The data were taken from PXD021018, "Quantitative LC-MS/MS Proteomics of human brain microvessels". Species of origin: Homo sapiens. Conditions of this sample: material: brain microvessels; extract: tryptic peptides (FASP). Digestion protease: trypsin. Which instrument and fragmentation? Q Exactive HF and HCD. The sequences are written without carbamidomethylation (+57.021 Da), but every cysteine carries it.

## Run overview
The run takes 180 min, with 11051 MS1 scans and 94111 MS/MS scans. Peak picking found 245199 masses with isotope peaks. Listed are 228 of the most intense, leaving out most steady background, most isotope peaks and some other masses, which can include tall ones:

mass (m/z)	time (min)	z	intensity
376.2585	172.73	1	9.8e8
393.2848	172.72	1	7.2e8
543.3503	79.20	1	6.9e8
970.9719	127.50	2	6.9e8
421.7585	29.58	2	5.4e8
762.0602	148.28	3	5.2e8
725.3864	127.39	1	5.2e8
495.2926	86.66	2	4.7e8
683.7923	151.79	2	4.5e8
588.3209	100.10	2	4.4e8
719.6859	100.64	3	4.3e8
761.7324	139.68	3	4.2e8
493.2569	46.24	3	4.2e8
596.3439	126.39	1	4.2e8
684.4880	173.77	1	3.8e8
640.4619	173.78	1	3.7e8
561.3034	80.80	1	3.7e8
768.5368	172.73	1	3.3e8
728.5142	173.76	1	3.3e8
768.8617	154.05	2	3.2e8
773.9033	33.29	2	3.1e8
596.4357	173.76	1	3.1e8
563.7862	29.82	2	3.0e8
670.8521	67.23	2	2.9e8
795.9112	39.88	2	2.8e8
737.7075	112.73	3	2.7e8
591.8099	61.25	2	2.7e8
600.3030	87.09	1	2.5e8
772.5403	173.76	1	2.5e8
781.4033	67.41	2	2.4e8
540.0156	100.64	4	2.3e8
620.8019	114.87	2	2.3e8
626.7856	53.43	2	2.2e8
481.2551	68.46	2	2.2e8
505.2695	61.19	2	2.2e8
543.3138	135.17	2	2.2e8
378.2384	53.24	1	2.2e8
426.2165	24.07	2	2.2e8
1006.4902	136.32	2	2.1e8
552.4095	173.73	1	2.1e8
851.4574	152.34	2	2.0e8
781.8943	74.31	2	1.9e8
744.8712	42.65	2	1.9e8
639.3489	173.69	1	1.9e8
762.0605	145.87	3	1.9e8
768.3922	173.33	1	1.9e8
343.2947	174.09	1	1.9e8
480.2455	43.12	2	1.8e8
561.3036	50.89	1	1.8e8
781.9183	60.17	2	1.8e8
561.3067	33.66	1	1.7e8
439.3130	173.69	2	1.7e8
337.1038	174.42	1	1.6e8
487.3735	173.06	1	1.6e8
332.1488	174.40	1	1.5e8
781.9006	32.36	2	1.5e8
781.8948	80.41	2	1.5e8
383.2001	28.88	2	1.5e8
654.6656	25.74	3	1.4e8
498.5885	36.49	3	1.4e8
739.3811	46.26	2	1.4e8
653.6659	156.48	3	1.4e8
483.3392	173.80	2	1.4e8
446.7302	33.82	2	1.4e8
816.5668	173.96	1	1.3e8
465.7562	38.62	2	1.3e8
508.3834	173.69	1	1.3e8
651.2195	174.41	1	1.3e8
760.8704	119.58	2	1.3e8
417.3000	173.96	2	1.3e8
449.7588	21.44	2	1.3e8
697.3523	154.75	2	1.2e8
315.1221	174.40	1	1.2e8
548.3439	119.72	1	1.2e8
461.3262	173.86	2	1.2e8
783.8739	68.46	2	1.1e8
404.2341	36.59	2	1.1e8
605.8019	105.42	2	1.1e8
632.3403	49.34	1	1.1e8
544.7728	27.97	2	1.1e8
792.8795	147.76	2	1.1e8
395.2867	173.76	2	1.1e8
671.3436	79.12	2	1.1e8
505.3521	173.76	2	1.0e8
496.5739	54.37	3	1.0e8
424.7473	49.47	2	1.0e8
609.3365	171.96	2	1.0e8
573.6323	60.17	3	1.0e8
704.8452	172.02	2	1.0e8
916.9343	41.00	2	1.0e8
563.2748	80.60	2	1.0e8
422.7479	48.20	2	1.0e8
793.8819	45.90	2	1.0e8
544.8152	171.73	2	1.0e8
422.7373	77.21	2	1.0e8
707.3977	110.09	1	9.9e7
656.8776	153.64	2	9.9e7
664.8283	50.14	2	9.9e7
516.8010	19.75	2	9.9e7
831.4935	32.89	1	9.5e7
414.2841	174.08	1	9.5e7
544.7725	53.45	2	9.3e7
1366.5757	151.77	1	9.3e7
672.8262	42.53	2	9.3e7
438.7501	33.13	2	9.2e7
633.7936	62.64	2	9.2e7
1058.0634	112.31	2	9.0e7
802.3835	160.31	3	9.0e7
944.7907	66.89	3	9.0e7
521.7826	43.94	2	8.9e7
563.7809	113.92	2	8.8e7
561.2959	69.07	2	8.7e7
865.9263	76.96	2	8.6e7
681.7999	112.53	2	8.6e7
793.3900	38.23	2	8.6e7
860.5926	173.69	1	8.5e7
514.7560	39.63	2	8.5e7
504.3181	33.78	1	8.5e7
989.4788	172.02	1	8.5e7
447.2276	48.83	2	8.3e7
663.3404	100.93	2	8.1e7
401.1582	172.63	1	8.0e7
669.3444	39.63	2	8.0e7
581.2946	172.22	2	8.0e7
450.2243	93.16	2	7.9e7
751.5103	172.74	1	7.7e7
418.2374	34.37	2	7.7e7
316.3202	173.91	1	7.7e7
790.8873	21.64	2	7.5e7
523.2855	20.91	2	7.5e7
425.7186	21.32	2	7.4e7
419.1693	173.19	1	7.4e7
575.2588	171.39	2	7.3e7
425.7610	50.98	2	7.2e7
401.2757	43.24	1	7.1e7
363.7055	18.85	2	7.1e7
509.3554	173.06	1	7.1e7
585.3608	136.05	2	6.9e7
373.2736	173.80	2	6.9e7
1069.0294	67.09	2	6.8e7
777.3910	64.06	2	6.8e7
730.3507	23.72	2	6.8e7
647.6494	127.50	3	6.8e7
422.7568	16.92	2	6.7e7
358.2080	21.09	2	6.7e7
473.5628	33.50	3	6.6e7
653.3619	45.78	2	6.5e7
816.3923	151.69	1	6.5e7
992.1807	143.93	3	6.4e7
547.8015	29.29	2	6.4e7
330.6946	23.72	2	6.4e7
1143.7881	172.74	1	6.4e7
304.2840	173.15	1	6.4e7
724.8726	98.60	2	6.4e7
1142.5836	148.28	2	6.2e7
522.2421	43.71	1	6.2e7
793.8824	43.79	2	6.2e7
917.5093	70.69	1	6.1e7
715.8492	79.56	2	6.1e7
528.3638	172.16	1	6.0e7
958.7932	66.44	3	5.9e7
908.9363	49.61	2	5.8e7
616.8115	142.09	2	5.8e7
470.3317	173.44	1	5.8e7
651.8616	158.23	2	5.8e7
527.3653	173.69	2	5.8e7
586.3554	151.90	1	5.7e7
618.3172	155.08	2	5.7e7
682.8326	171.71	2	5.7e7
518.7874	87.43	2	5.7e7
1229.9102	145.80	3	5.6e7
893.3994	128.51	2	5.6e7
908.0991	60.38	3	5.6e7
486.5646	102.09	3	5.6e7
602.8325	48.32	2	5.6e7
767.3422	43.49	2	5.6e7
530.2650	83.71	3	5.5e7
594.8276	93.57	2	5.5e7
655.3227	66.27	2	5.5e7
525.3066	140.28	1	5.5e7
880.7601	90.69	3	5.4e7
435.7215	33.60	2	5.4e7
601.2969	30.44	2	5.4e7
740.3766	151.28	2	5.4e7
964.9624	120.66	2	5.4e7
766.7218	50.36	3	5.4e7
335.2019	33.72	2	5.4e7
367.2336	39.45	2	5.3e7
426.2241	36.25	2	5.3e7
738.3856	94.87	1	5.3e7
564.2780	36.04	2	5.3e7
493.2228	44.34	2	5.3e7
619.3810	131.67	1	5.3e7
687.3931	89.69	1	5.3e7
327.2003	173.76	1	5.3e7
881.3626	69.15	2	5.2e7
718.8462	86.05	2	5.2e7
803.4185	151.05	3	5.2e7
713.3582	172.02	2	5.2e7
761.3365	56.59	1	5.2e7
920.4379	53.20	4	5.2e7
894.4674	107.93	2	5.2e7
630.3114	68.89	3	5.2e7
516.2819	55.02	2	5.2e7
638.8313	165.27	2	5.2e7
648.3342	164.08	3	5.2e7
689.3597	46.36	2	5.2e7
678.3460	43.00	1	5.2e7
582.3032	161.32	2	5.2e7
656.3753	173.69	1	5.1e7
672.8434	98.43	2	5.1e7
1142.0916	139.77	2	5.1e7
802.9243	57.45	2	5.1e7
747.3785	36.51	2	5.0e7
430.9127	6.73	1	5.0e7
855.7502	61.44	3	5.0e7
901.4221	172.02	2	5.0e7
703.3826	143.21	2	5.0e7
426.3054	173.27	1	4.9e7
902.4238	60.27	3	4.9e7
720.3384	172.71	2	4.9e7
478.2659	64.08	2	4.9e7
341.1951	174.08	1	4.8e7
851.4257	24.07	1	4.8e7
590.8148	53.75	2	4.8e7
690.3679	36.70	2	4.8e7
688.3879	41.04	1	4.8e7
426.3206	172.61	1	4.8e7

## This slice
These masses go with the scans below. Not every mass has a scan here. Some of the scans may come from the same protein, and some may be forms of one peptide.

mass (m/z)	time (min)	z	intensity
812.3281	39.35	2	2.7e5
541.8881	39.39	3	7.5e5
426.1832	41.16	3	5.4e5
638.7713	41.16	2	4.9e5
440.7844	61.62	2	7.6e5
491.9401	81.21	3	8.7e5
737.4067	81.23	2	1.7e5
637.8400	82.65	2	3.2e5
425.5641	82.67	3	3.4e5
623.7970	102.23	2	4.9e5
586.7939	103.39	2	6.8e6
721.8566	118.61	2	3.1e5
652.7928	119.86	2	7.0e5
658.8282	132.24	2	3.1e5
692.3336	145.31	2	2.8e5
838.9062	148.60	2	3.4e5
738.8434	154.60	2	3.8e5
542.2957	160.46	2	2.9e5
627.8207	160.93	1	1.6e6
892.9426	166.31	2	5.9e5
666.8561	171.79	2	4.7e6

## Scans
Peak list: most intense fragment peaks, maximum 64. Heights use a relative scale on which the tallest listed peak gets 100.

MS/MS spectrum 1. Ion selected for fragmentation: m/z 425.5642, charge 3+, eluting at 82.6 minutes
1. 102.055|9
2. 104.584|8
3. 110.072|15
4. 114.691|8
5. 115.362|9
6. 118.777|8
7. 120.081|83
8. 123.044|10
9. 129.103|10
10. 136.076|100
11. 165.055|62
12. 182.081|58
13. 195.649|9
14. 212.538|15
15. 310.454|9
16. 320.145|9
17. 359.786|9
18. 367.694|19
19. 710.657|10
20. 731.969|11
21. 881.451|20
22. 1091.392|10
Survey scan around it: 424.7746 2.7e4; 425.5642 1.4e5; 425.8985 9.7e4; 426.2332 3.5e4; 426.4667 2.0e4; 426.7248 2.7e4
Marked peaks: 102.06 imm(E); 110.07 imm(H); 120.08 imm(F); 136.08 imm(Y); 182.08 y1; 367.69 b6²⁺; 881.45 b7
Best match: KPEHELFLVY
Match confidence: 85%

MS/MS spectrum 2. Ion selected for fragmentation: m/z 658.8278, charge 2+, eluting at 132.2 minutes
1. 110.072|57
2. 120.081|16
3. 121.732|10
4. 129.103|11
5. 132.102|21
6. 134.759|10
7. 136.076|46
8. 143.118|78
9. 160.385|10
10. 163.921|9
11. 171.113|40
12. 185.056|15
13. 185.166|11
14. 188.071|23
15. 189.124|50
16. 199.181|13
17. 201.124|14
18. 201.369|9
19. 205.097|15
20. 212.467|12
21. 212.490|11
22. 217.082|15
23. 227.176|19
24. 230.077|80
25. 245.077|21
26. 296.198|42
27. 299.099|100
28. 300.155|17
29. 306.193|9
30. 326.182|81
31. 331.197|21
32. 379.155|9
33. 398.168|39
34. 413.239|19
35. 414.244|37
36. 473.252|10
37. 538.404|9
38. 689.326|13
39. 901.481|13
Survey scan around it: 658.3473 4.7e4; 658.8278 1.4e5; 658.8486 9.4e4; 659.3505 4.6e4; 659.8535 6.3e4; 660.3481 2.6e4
Marked peaks: 110.07 imm(H); 120.08 imm(F); 132.10 y1; 171.11 y2-H2O; 189.12 y2; 217.08 internal-DT; 230.08 b2; 299.10 b3-H2O; 326.18 y3; 398.17 b4-H2O; 473.25 y4; 689.33 y6; 901.48 y8
Best match: NDSVIVDTFHGL
Match confidence: 99%

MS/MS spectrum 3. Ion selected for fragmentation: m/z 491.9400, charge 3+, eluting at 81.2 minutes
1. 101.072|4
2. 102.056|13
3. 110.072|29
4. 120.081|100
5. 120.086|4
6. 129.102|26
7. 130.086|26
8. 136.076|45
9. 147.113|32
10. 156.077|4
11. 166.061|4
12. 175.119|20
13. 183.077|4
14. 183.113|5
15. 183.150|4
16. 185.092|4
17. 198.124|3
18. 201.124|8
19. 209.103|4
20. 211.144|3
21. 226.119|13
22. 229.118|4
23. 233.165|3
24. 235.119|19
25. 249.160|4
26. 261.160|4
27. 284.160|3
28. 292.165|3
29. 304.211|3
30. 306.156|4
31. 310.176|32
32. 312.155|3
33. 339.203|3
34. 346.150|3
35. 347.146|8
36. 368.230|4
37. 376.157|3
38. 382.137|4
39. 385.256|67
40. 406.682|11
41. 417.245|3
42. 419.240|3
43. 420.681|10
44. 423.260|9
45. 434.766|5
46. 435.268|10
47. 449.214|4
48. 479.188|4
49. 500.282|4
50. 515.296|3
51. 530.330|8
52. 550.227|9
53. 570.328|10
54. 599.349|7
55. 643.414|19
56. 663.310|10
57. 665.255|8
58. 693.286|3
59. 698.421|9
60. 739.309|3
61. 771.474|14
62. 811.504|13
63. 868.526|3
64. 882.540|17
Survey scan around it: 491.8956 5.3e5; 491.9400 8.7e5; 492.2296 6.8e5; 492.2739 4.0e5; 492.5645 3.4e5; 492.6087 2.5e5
Marked peaks: 102.06 imm(E); 110.07 imm(H); 175.12 y1; 201.12 a2; 229.12 b2; 306.16 internal-PHA; 312.16 internal-VDP; 368.23 y3-NH3; 385.26 y3; 419.24 internal-PHAI; 479.19 internal-DEPH; 500.28 y4; 599.35 y5; 663.31 b6; 698.42 y6; 811.50 y7; 882.54 y8
Best match: IDEPHAIVVDPLR
Match confidence: 99%

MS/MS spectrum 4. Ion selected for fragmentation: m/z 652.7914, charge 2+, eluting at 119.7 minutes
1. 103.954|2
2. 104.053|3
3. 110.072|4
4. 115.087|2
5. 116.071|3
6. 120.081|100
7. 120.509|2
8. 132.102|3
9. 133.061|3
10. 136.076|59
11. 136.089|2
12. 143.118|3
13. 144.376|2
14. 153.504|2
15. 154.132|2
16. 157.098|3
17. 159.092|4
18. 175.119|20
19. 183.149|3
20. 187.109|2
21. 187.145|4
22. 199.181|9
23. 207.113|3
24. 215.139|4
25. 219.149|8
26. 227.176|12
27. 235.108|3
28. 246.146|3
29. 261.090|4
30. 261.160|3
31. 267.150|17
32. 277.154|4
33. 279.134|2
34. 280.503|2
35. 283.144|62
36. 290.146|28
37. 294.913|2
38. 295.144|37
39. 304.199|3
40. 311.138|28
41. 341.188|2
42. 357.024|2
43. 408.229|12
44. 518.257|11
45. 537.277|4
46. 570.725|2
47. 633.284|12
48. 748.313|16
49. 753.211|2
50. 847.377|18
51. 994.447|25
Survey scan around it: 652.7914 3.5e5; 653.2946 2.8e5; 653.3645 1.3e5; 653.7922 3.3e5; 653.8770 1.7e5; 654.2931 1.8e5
Marked peaks: 120.08 imm(F); 136.08 imm(Y); 175.12 y1; 283.14 a2; 290.15 y2; 311.14 b2; 518.26 y4; 633.28 y5; 748.31 y6; 847.38 y7; 994.45 y8
Best match: FYFVDDIDDR
Match confidence: 99%

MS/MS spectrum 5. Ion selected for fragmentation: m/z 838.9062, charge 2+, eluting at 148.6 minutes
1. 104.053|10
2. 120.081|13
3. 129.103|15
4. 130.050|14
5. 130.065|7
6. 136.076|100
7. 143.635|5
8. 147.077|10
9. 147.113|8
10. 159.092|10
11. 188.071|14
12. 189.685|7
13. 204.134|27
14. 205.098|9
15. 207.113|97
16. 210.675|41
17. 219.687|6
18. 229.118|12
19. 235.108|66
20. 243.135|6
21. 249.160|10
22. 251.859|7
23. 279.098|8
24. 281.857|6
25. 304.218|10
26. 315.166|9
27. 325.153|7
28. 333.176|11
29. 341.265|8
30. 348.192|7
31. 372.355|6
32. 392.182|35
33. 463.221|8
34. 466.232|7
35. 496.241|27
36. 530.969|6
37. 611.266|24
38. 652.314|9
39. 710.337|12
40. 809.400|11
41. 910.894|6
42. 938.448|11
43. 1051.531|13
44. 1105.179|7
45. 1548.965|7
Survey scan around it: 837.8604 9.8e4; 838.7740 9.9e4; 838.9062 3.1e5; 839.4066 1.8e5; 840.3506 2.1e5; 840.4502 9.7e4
Marked peaks: 129.10 y1-H2O; 136.08 imm(Y); 147.11 y1; 204.13 y2; 207.11 a2; 229.12 internal-LD; 235.11 b2; 243.14 internal-IE; 279.10 internal-DY; 315.17 y3-H2O; 333.18 y3; 348.19 b3; 392.18 internal-YLD; 463.22 b4; 496.24 y4; 611.27 y5; 710.34 y6; 809.40 y7; 938.45 y8; 1051.53 y9
Best match: AYLDYIEVVDYEGK
Match confidence: 99%

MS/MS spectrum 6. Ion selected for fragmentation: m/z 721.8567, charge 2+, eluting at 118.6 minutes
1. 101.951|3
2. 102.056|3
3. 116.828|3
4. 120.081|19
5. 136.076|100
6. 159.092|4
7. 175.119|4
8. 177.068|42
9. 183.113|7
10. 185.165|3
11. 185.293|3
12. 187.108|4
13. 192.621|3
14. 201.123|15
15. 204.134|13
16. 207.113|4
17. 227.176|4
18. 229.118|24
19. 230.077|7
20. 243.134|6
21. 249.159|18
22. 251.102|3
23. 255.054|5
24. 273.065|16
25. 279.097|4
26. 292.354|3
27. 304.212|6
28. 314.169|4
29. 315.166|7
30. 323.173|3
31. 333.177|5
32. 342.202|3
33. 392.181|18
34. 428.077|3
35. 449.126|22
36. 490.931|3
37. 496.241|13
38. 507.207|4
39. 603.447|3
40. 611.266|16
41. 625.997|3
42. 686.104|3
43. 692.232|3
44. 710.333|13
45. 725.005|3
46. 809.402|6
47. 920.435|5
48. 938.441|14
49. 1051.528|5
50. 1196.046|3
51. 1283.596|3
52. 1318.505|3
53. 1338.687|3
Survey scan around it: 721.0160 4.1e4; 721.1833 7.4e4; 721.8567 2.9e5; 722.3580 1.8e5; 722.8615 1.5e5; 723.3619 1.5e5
Against scan 5, this peptide measures about 234.10 Da lighter. Recurring here: scan 5's y2, y3, y4, y5, y6, y7, y8 and y9. Moved by the same mass: scan 5's b4 to 229.12 (b2 here).
Marked peaks: 102.06 imm(E); 136.08 imm(Y); 187.11 y2-NH3; 201.12 a2; 204.13 y2; 229.12 b2; 243.13 internal-IE; 251.10 internal-DY-CO; 279.10 internal-DY; 314.17 internal-VVD; 315.17 y3-H2O; 333.18 y3; 342.20 internal-IEV; 392.18 b3; 496.24 y4; 507.21 internal-VDYE; 611.27 y5; 710.33 y6; 809.40 y7; 920.44 y8-H2O; 938.44 y8; 1051.53 y9
Best match: LDYIEVVDYEGK
Match confidence: 99%

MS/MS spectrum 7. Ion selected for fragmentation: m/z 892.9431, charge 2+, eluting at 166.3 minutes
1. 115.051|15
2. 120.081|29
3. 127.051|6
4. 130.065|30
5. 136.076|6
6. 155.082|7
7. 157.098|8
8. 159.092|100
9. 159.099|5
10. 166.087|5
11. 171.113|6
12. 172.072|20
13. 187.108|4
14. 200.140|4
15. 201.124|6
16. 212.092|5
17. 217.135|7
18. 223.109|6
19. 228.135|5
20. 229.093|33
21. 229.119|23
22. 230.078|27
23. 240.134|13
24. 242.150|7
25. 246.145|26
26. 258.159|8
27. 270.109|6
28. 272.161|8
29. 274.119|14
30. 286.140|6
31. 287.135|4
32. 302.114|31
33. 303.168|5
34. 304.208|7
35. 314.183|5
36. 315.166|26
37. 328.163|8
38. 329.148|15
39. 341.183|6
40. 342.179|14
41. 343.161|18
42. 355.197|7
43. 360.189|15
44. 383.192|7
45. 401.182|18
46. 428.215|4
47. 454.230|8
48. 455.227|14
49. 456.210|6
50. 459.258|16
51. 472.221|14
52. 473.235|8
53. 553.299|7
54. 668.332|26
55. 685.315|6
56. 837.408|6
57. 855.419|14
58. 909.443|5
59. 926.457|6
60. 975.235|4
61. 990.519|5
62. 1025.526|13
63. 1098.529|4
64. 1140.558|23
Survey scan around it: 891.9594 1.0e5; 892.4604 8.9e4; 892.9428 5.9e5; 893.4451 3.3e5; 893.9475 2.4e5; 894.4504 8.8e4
Marked peaks: 159.09 imm(W); 228.14 y2-H2O; 229.09 internal-GGN; 229.12 y2-NH3; 242.15 internal-GLA; 246.15 y2; 270.11 internal-PDG; 272.16 b3; 286.14 y3-NH3; 303.17 y3; 315.17 internal-LSN; 328.16 internal-VGGN; 341.18 b4-H2O; 342.18 y4-H2O; 343.16 y4-NH3; 360.19 y4; 383.19 internal-PDGL; 401.18 internal-VDW; 454.23 internal-PDGLA; 455.23 b5-H2O; 456.21 b5-NH3; 459.26 y5; 472.22 internal-AVDW; 473.24 b5; 553.30 internal-PDGLAV; 685.32 b7; 837.41 b9-H2O; 855.42 b9; 926.46 b10; 1025.53 b11; 1140.56 b12
Best match: TGLSNPDGLAVDWVGGNL
Match confidence: 99%

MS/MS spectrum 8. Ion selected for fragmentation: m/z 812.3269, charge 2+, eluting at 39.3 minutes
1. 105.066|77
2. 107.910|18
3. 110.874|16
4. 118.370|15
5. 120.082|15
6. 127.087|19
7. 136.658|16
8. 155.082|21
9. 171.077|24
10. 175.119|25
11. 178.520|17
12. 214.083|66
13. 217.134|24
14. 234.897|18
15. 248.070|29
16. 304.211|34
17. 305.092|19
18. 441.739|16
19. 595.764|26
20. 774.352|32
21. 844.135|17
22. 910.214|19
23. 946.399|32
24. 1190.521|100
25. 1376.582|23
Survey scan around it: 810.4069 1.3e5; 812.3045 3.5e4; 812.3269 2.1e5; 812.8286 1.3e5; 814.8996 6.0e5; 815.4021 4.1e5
Marked peaks: 120.08 imm(F); 175.12 y1; 248.07 b2; 305.09 b3; 595.76 y10²⁺; 774.35 y6; 946.40 y8; 1190.52 y10; 1376.58 y12
Best match: SCGEPFGDEGFHER
Match confidence: 90%

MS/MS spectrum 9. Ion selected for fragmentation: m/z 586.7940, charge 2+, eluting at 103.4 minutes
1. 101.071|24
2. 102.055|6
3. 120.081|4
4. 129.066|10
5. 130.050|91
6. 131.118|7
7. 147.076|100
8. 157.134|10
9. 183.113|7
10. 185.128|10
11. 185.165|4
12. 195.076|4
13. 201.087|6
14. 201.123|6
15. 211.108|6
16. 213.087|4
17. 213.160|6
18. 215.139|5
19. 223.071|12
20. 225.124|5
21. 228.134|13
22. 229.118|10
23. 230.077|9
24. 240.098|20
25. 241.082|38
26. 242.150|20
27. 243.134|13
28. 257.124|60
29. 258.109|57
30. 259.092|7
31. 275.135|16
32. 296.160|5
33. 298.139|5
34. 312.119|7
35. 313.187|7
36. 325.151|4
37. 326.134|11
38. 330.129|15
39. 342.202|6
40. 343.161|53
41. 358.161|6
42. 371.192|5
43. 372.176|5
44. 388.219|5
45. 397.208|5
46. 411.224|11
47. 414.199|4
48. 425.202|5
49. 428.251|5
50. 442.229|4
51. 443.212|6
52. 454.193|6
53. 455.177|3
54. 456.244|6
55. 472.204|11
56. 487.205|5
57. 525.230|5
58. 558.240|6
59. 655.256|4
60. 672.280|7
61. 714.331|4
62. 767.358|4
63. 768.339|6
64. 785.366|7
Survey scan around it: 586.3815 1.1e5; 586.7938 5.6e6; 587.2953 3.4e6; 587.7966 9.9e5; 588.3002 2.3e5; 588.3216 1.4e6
Marked peaks: 101.07 imm(Q); 102.06 imm(E); 129.07 y1-H2O; 130.05 y1-NH3; 147.08 y1; 157.13 internal-AL-CO; 185.13 internal-AL; 201.09 internal-EA; 201.12 internal-DL-CO; 211.11 b2-NH3; 215.14 internal-LE-CO; 225.12 internal-LE-H2O; 228.13 b2; 229.12 internal-DL; 230.08 internal-ND; 241.08 internal-EE-H2O; 242.15 internal-LQ; 243.13 internal-LE; 257.12 y2-H2O; 258.11 y2-NH3; 259.09 internal-EE; 275.14 y2; 312.12 internal-EEA-H2O; 313.19 internal-ALQ; 325.15 b3-H2O; 326.13 b3-NH3; 330.13 internal-EEA; 343.16 b3; 358.16 internal-DLE; 371.19 y3-NH3; 372.18 internal-LEE; 388.22 y3; 428.25 a4; 442.23 y4-NH3; 443.21 internal-LEEA; 456.24 b4; 472.20 internal-NDLE; 487.21 internal-DLEE; 714.33 b6; 767.36 b7-H2O; 768.34 b7-NH3; 785.37 b7
Best match: LNDLEEALQQ
Match confidence: 99%

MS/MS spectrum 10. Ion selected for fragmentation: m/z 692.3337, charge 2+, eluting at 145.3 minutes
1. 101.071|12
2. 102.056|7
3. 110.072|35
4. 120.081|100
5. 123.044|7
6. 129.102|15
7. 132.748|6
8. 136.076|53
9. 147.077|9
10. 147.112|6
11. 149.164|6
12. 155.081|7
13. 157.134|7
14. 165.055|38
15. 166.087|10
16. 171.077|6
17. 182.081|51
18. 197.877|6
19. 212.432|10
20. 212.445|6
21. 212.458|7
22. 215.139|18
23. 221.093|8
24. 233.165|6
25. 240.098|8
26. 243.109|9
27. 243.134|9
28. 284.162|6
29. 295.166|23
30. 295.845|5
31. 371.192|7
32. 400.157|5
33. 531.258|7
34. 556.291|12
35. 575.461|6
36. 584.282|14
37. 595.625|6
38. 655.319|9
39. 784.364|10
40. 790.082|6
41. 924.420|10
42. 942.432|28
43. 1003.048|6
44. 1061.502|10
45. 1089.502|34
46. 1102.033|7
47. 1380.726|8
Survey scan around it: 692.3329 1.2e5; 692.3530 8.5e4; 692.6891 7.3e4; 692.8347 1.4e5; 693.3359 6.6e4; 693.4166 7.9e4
Marked peaks: 102.06 imm(E); 110.07 imm(H); 120.08 imm(F); 136.08 imm(Y); 157.13 a2; 182.08 y1; 295.17 y2; 556.29 a5; 584.28 b5; 655.32 b6; 784.36 b7; 924.42 b9-H2O; 942.43 b9; 1061.50 a10; 1089.50 b10
Best match: ALDFHAETGFIY
Match confidence: 99%

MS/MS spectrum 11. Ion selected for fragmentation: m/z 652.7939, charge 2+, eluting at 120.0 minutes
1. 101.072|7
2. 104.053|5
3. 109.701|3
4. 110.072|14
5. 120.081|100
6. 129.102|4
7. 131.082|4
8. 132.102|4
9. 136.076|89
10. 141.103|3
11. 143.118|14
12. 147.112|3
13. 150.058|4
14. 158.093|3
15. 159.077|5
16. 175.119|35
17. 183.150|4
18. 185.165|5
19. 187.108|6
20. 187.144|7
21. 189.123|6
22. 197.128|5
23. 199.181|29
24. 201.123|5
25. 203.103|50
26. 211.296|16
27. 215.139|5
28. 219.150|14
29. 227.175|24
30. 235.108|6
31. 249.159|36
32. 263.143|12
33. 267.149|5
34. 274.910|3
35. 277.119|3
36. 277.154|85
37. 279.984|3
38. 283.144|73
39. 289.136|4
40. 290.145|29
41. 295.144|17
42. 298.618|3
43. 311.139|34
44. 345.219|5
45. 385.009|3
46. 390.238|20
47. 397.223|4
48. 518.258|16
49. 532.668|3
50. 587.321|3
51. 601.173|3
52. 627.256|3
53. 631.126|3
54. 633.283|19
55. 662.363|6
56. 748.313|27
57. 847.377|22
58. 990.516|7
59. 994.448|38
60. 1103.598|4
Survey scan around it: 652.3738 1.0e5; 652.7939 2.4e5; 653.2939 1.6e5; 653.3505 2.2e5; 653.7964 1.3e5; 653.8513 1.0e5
Same precursor as scan 4 and at about the same time. The peaks in common include that scan's b2, y1, y2, y4, y5, y6, y7 and y8.
Marked peaks: 120.08 imm(F); 136.08 imm(Y); 158.09 y1-NH3; 175.12 y1; 283.14 a2; 290.15 y2; 311.14 b2; 518.26 y4; 633.28 y5; 748.31 y6; 847.38 y7; 994.45 y8
Best match: FYFVDDIDDR
Match confidence: 99%

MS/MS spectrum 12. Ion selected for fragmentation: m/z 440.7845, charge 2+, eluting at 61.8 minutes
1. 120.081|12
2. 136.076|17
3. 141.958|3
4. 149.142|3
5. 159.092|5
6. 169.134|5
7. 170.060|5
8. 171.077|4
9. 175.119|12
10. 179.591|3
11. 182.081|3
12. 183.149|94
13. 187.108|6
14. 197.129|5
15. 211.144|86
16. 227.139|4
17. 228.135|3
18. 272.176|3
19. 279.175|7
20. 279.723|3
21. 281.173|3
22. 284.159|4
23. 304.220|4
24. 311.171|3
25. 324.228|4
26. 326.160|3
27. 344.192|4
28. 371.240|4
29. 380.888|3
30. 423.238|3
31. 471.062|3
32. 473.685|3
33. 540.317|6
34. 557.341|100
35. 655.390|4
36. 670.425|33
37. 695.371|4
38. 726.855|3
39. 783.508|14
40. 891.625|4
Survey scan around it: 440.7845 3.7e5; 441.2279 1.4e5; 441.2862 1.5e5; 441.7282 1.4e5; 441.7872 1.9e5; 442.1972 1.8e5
Marked peaks: 169.13 internal-PV-CO; 175.12 y1; 183.15 a2; 187.11 internal-VS; 197.13 internal-PV; 211.14 b2; 279.18 y5²⁺; 284.16 internal-PVS; 324.23 b3; 344.19 y3-NH3; 540.32 y5-NH3; 557.34 y5; 670.43 y6; 783.51 y7
Best match: PLLPVSVR
Match confidence: 60%

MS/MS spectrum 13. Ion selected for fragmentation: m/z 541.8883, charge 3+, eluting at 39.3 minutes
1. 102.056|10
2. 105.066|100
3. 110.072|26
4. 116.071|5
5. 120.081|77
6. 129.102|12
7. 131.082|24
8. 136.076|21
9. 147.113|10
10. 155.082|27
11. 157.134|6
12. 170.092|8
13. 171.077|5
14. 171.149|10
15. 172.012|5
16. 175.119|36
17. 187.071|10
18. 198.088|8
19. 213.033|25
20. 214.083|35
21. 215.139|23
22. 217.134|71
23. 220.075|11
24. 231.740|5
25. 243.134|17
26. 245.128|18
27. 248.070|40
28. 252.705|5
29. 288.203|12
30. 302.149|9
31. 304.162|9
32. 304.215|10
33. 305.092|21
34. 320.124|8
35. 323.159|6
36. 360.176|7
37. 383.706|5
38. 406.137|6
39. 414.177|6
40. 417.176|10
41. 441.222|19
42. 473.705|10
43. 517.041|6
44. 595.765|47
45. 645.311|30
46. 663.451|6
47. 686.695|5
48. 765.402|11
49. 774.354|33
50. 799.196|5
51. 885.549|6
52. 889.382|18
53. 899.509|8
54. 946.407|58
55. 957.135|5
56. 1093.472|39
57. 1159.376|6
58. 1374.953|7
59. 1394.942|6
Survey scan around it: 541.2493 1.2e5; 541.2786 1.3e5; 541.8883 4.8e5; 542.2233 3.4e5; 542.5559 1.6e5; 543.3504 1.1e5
The same neutral mass as scan 8, in a different charge state and at about the same time. The peaks in common include that scan's b2, b3, y1, y6, y8 and y10²⁺.
Marked peaks: 102.06 imm(E); 110.07 imm(H); 120.08 imm(F); 175.12 y1; 187.07 internal-GE; 217.13 internal-PF-CO; 220.08 a2; 245.13 internal-PF; 248.07 b2; 302.15 internal-PFG; 304.16 y2; 305.09 b3; 320.12 internal-FGD; 323.16 y5²⁺; 414.18 internal-FHE; 417.18 internal-PFGD; 441.22 y3; 473.71 y8²⁺; 595.77 y10²⁺; 645.31 y5; 774.35 y6; 889.38 y7; 946.41 y8; 1093.47 y9
Best match: SCGEPFGDEGFHER
Match confidence: 99%

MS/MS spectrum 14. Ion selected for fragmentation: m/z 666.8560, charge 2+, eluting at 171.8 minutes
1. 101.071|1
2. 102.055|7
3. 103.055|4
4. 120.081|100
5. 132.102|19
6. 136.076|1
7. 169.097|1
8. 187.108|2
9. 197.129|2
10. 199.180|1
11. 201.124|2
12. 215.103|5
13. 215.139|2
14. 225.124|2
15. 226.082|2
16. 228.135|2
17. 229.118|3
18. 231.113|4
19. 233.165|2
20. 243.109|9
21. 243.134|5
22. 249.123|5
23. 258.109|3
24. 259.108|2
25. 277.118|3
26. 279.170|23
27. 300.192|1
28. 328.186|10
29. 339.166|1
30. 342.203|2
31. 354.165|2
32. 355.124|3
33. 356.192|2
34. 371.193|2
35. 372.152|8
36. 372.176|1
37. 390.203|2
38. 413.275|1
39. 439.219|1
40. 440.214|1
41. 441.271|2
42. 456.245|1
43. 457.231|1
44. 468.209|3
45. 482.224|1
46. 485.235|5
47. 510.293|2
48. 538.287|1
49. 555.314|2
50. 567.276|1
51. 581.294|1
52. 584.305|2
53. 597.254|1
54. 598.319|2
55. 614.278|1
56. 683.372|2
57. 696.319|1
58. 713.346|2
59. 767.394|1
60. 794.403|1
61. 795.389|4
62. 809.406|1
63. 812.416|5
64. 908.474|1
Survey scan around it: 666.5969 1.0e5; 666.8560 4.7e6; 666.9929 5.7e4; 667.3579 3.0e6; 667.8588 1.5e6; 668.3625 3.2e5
Marked peaks: 101.07 imm(Q); 102.06 imm(E); 120.08 imm(F); 132.10 y1; 187.11 a2; 201.12 internal-DL-CO; 215.10 b2; 215.14 internal-EI-CO; 225.12 internal-EI-H2O; 228.14 internal-LN; 229.12 internal-DL; 243.11 internal-NQ; 243.13 internal-EI; 249.12 internal-EF-CO; 258.11 internal-QE; 259.11 internal-EF-H2O; 277.12 internal-EF; 279.17 y2; 300.19 a3; 328.19 b3; 342.20 internal-DLL; 354.17 internal-EIE-H2O; 356.19 internal-LNQ; 371.19 internal-QEI; 372.15 internal-NQE; 372.18 internal-EIE; 390.20 y3-H2O; 413.28 a4; 441.27 b4; 456.25 internal-DLLN; 485.24 internal-LNQE; 538.29 b5-NH3; 555.31 b5; 683.37 b6; 794.40 b7-H2O; 795.39 b7-NH3; 812.42 b7; 908.47 b8-NH3
Best match: VDLLNQEIEFL
Match confidence: 99%

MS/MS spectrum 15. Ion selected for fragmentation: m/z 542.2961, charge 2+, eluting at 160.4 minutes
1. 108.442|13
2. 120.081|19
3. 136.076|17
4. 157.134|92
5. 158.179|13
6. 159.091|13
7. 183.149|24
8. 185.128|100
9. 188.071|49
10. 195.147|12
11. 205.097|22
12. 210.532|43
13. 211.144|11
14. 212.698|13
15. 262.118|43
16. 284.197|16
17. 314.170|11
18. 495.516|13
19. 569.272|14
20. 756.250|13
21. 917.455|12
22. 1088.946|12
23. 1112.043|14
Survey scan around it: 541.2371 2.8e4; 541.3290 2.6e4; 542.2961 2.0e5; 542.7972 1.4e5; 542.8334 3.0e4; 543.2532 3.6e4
Marked peaks: 157.13 a2; 159.09 imm(W); 183.15 internal-PL-CO; 185.13 b2; 205.10 y1; 211.14 internal-PL; 262.12 y2; 284.20 b3; 314.17 internal-VVD; 569.27 y5-NH3
Best match: AIVVDPLNGW
Match confidence: 80%

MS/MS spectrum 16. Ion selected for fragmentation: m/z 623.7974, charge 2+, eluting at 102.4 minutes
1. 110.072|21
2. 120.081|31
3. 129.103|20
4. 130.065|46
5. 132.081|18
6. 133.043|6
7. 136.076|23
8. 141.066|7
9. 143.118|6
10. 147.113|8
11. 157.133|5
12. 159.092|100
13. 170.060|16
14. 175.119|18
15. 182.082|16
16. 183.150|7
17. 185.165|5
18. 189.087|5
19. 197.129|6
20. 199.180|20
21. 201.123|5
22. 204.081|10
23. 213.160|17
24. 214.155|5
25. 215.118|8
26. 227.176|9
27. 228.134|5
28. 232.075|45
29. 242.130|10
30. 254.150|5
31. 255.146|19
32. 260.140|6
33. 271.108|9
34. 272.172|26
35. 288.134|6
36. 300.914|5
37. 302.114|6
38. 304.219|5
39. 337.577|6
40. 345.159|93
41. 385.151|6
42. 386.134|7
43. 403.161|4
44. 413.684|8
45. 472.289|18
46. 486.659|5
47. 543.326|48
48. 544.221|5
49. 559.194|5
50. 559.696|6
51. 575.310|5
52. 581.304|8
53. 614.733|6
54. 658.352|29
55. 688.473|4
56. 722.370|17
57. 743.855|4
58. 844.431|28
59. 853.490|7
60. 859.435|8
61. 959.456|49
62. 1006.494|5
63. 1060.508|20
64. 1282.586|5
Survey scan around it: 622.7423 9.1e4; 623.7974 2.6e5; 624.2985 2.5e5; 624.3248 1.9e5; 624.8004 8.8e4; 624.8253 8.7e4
Marked peaks: 159.09 imm(W); 175.12 y1; 255.15 y2-NH3; 260.14 a2; 272.17 y2; 288.13 b2; 385.15 b3-H2O; 403.16 b3; 472.29 y4; 543.33 y5; 658.35 y6; 844.43 y7; 959.46 y8; 1060.51 y9
Best match: WTDWDASLPR
Match confidence: 99%

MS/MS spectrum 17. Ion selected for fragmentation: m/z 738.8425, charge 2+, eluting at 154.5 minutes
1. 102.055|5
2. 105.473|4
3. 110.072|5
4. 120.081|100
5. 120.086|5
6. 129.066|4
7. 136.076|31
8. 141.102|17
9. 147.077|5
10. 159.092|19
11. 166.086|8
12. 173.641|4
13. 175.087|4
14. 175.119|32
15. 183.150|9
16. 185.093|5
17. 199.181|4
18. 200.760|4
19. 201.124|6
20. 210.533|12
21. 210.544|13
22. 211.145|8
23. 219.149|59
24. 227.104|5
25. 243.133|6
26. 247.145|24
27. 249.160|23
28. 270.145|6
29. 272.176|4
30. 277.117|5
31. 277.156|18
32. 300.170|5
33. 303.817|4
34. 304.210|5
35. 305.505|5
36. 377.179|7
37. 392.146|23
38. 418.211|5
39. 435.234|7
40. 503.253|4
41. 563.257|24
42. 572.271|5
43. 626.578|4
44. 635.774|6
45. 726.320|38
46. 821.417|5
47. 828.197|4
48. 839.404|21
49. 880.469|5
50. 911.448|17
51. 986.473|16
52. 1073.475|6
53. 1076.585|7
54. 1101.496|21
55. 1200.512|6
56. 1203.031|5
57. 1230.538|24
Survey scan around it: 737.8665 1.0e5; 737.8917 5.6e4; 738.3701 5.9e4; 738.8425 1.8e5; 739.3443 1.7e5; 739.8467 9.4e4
Marked peaks: 102.06 imm(E); 120.08 imm(F); 136.08 imm(Y); 159.09 imm(W); 175.12 y1; 219.15 a2; 247.15 b2; 249.16 internal-IY-CO; 277.12 internal-FE; 277.16 internal-IY; 377.18 y3; 392.15 internal-FED; 563.26 y4; 726.32 y5; 839.40 y6; 986.47 y7; 1101.50 y8; 1230.54 y9
Best match: VFEDFIYWSDR
Match confidence: 99%

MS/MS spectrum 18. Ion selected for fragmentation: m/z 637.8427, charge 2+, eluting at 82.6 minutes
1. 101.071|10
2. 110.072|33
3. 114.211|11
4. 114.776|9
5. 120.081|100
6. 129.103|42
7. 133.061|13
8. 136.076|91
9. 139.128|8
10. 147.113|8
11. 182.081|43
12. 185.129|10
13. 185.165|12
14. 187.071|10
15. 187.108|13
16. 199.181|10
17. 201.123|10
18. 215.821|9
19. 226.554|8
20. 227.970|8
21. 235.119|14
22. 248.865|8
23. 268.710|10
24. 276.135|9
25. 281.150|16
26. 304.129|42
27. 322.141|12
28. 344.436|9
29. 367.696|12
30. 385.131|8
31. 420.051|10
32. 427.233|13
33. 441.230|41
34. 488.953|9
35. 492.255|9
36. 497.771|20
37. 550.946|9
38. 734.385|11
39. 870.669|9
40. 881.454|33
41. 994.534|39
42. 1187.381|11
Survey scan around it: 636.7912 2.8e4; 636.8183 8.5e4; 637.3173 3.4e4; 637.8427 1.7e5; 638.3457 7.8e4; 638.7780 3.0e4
The same neutral mass as scan 1, at another charge and at about the same time. Shared peaks include scan 1's b6²⁺, b7 and y1.
Marked peaks: 110.07 imm(H); 120.08 imm(F); 136.08 imm(Y); 182.08 y1; 281.15 y2; 367.70 b6²⁺; 441.23 b7²⁺; 492.26 b4; 497.77 b8²⁺; 734.39 b6; 881.45 b7; 994.53 b8
Best match: KPEHELFLVY
Match confidence: 99%

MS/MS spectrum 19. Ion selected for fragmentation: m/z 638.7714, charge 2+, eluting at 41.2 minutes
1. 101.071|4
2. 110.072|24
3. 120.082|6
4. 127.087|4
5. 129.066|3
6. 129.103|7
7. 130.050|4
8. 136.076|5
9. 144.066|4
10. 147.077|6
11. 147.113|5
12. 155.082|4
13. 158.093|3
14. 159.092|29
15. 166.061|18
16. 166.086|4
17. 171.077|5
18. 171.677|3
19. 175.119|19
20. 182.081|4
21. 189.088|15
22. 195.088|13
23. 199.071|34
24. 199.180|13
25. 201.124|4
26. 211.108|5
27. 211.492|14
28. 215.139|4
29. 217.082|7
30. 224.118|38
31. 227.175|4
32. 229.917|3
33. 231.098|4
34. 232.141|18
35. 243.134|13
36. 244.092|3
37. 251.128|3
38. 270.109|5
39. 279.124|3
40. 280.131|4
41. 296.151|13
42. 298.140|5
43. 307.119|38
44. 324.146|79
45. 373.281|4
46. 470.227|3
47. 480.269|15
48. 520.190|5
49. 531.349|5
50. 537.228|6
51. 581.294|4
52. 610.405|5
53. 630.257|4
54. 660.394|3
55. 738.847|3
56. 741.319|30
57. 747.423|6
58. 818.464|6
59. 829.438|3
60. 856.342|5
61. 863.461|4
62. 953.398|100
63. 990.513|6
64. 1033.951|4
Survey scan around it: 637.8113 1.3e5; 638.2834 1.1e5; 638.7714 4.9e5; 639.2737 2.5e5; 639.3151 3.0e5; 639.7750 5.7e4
Marked peaks: 110.07 imm(H); 120.08 imm(F); 158.09 y1-NH3; 159.09 imm(W); 175.12 y1; 296.15 a2; 324.15 b2; 520.19 internal-PDCF; 630.26 parent-NH3²⁺; 741.32 y5; 856.34 y6; 953.40 y7
Best match: WHPDCFVCR
Match confidence: 99%

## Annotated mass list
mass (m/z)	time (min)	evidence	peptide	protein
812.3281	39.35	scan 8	SCGEPFGDEGFHER	TGFB1I1
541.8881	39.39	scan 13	SCGEPFGDEGFHER	TGFB1I1
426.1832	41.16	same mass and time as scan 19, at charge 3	WHPDCFVCR	TGFB1I1
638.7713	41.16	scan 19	WHPDCFVCR	TGFB1I1
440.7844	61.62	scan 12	PLLPVSVR (uncertain)	-
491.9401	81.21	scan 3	IDEPHAIVVDPLR	LRP1
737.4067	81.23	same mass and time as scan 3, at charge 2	IDEPHAIVVDPLR	LRP1
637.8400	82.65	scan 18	KPEHELFLVY	LRP1
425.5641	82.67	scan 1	KPEHELFLVY	LRP1
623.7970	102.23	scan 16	WTDWDASLPR	LRP1
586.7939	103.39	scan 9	LNDLEEALQQ	KRT2 (or a close relative), a contaminant
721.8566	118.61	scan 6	LDYIEVVDYEGK	LRP1
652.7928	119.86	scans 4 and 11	FYFVDDIDDR	LRP1
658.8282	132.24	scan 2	NDSVIVDTFHGL	USP11 (or a close relative)
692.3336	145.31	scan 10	ALDFHAETGFIY	LRP1
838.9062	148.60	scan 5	AYLDYIEVVDYEGK	LRP1
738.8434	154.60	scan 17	VFEDFIYWSDR	LRP1
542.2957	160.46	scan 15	AIVVDPLNGW (uncertain)	LRP1, if the peptide is right
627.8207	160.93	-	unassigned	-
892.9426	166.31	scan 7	TGLSNPDGLAVDWVGGNL	LRP1
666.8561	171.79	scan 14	VDLLNQEIEFL	KRT2 (or a close relative), a contaminant

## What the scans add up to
- Scans 1, 3, 4, 5, 6, 7, 10, 11, 16, 17 and 18: 9 peptides of Prolow-density lipoprotein receptor-related protein 1 (LRP1, Q07954). These scans cover residues 294-303, 386-399, 521-530, 563-574, 1403-1412, 2103-2113, 3099-3116 and 4000-4012 of its 4544 residues. Scan 15 may belong here too.
- Scans 8, 13 and 19: 2 peptides of Transforming growth factor beta-1-induced transcript 1 protein (TGFB1I1, O43294). These scans cover residues 315-328 and 365-373 of its 461 residues.
- Scans 9 and 14: 2 peptides of Keratin, type II cytoskeletal 2 epidermal (KRT2, P35908), a common contaminant. These scans cover residues 303-313 and 442-451 of its 639 residues.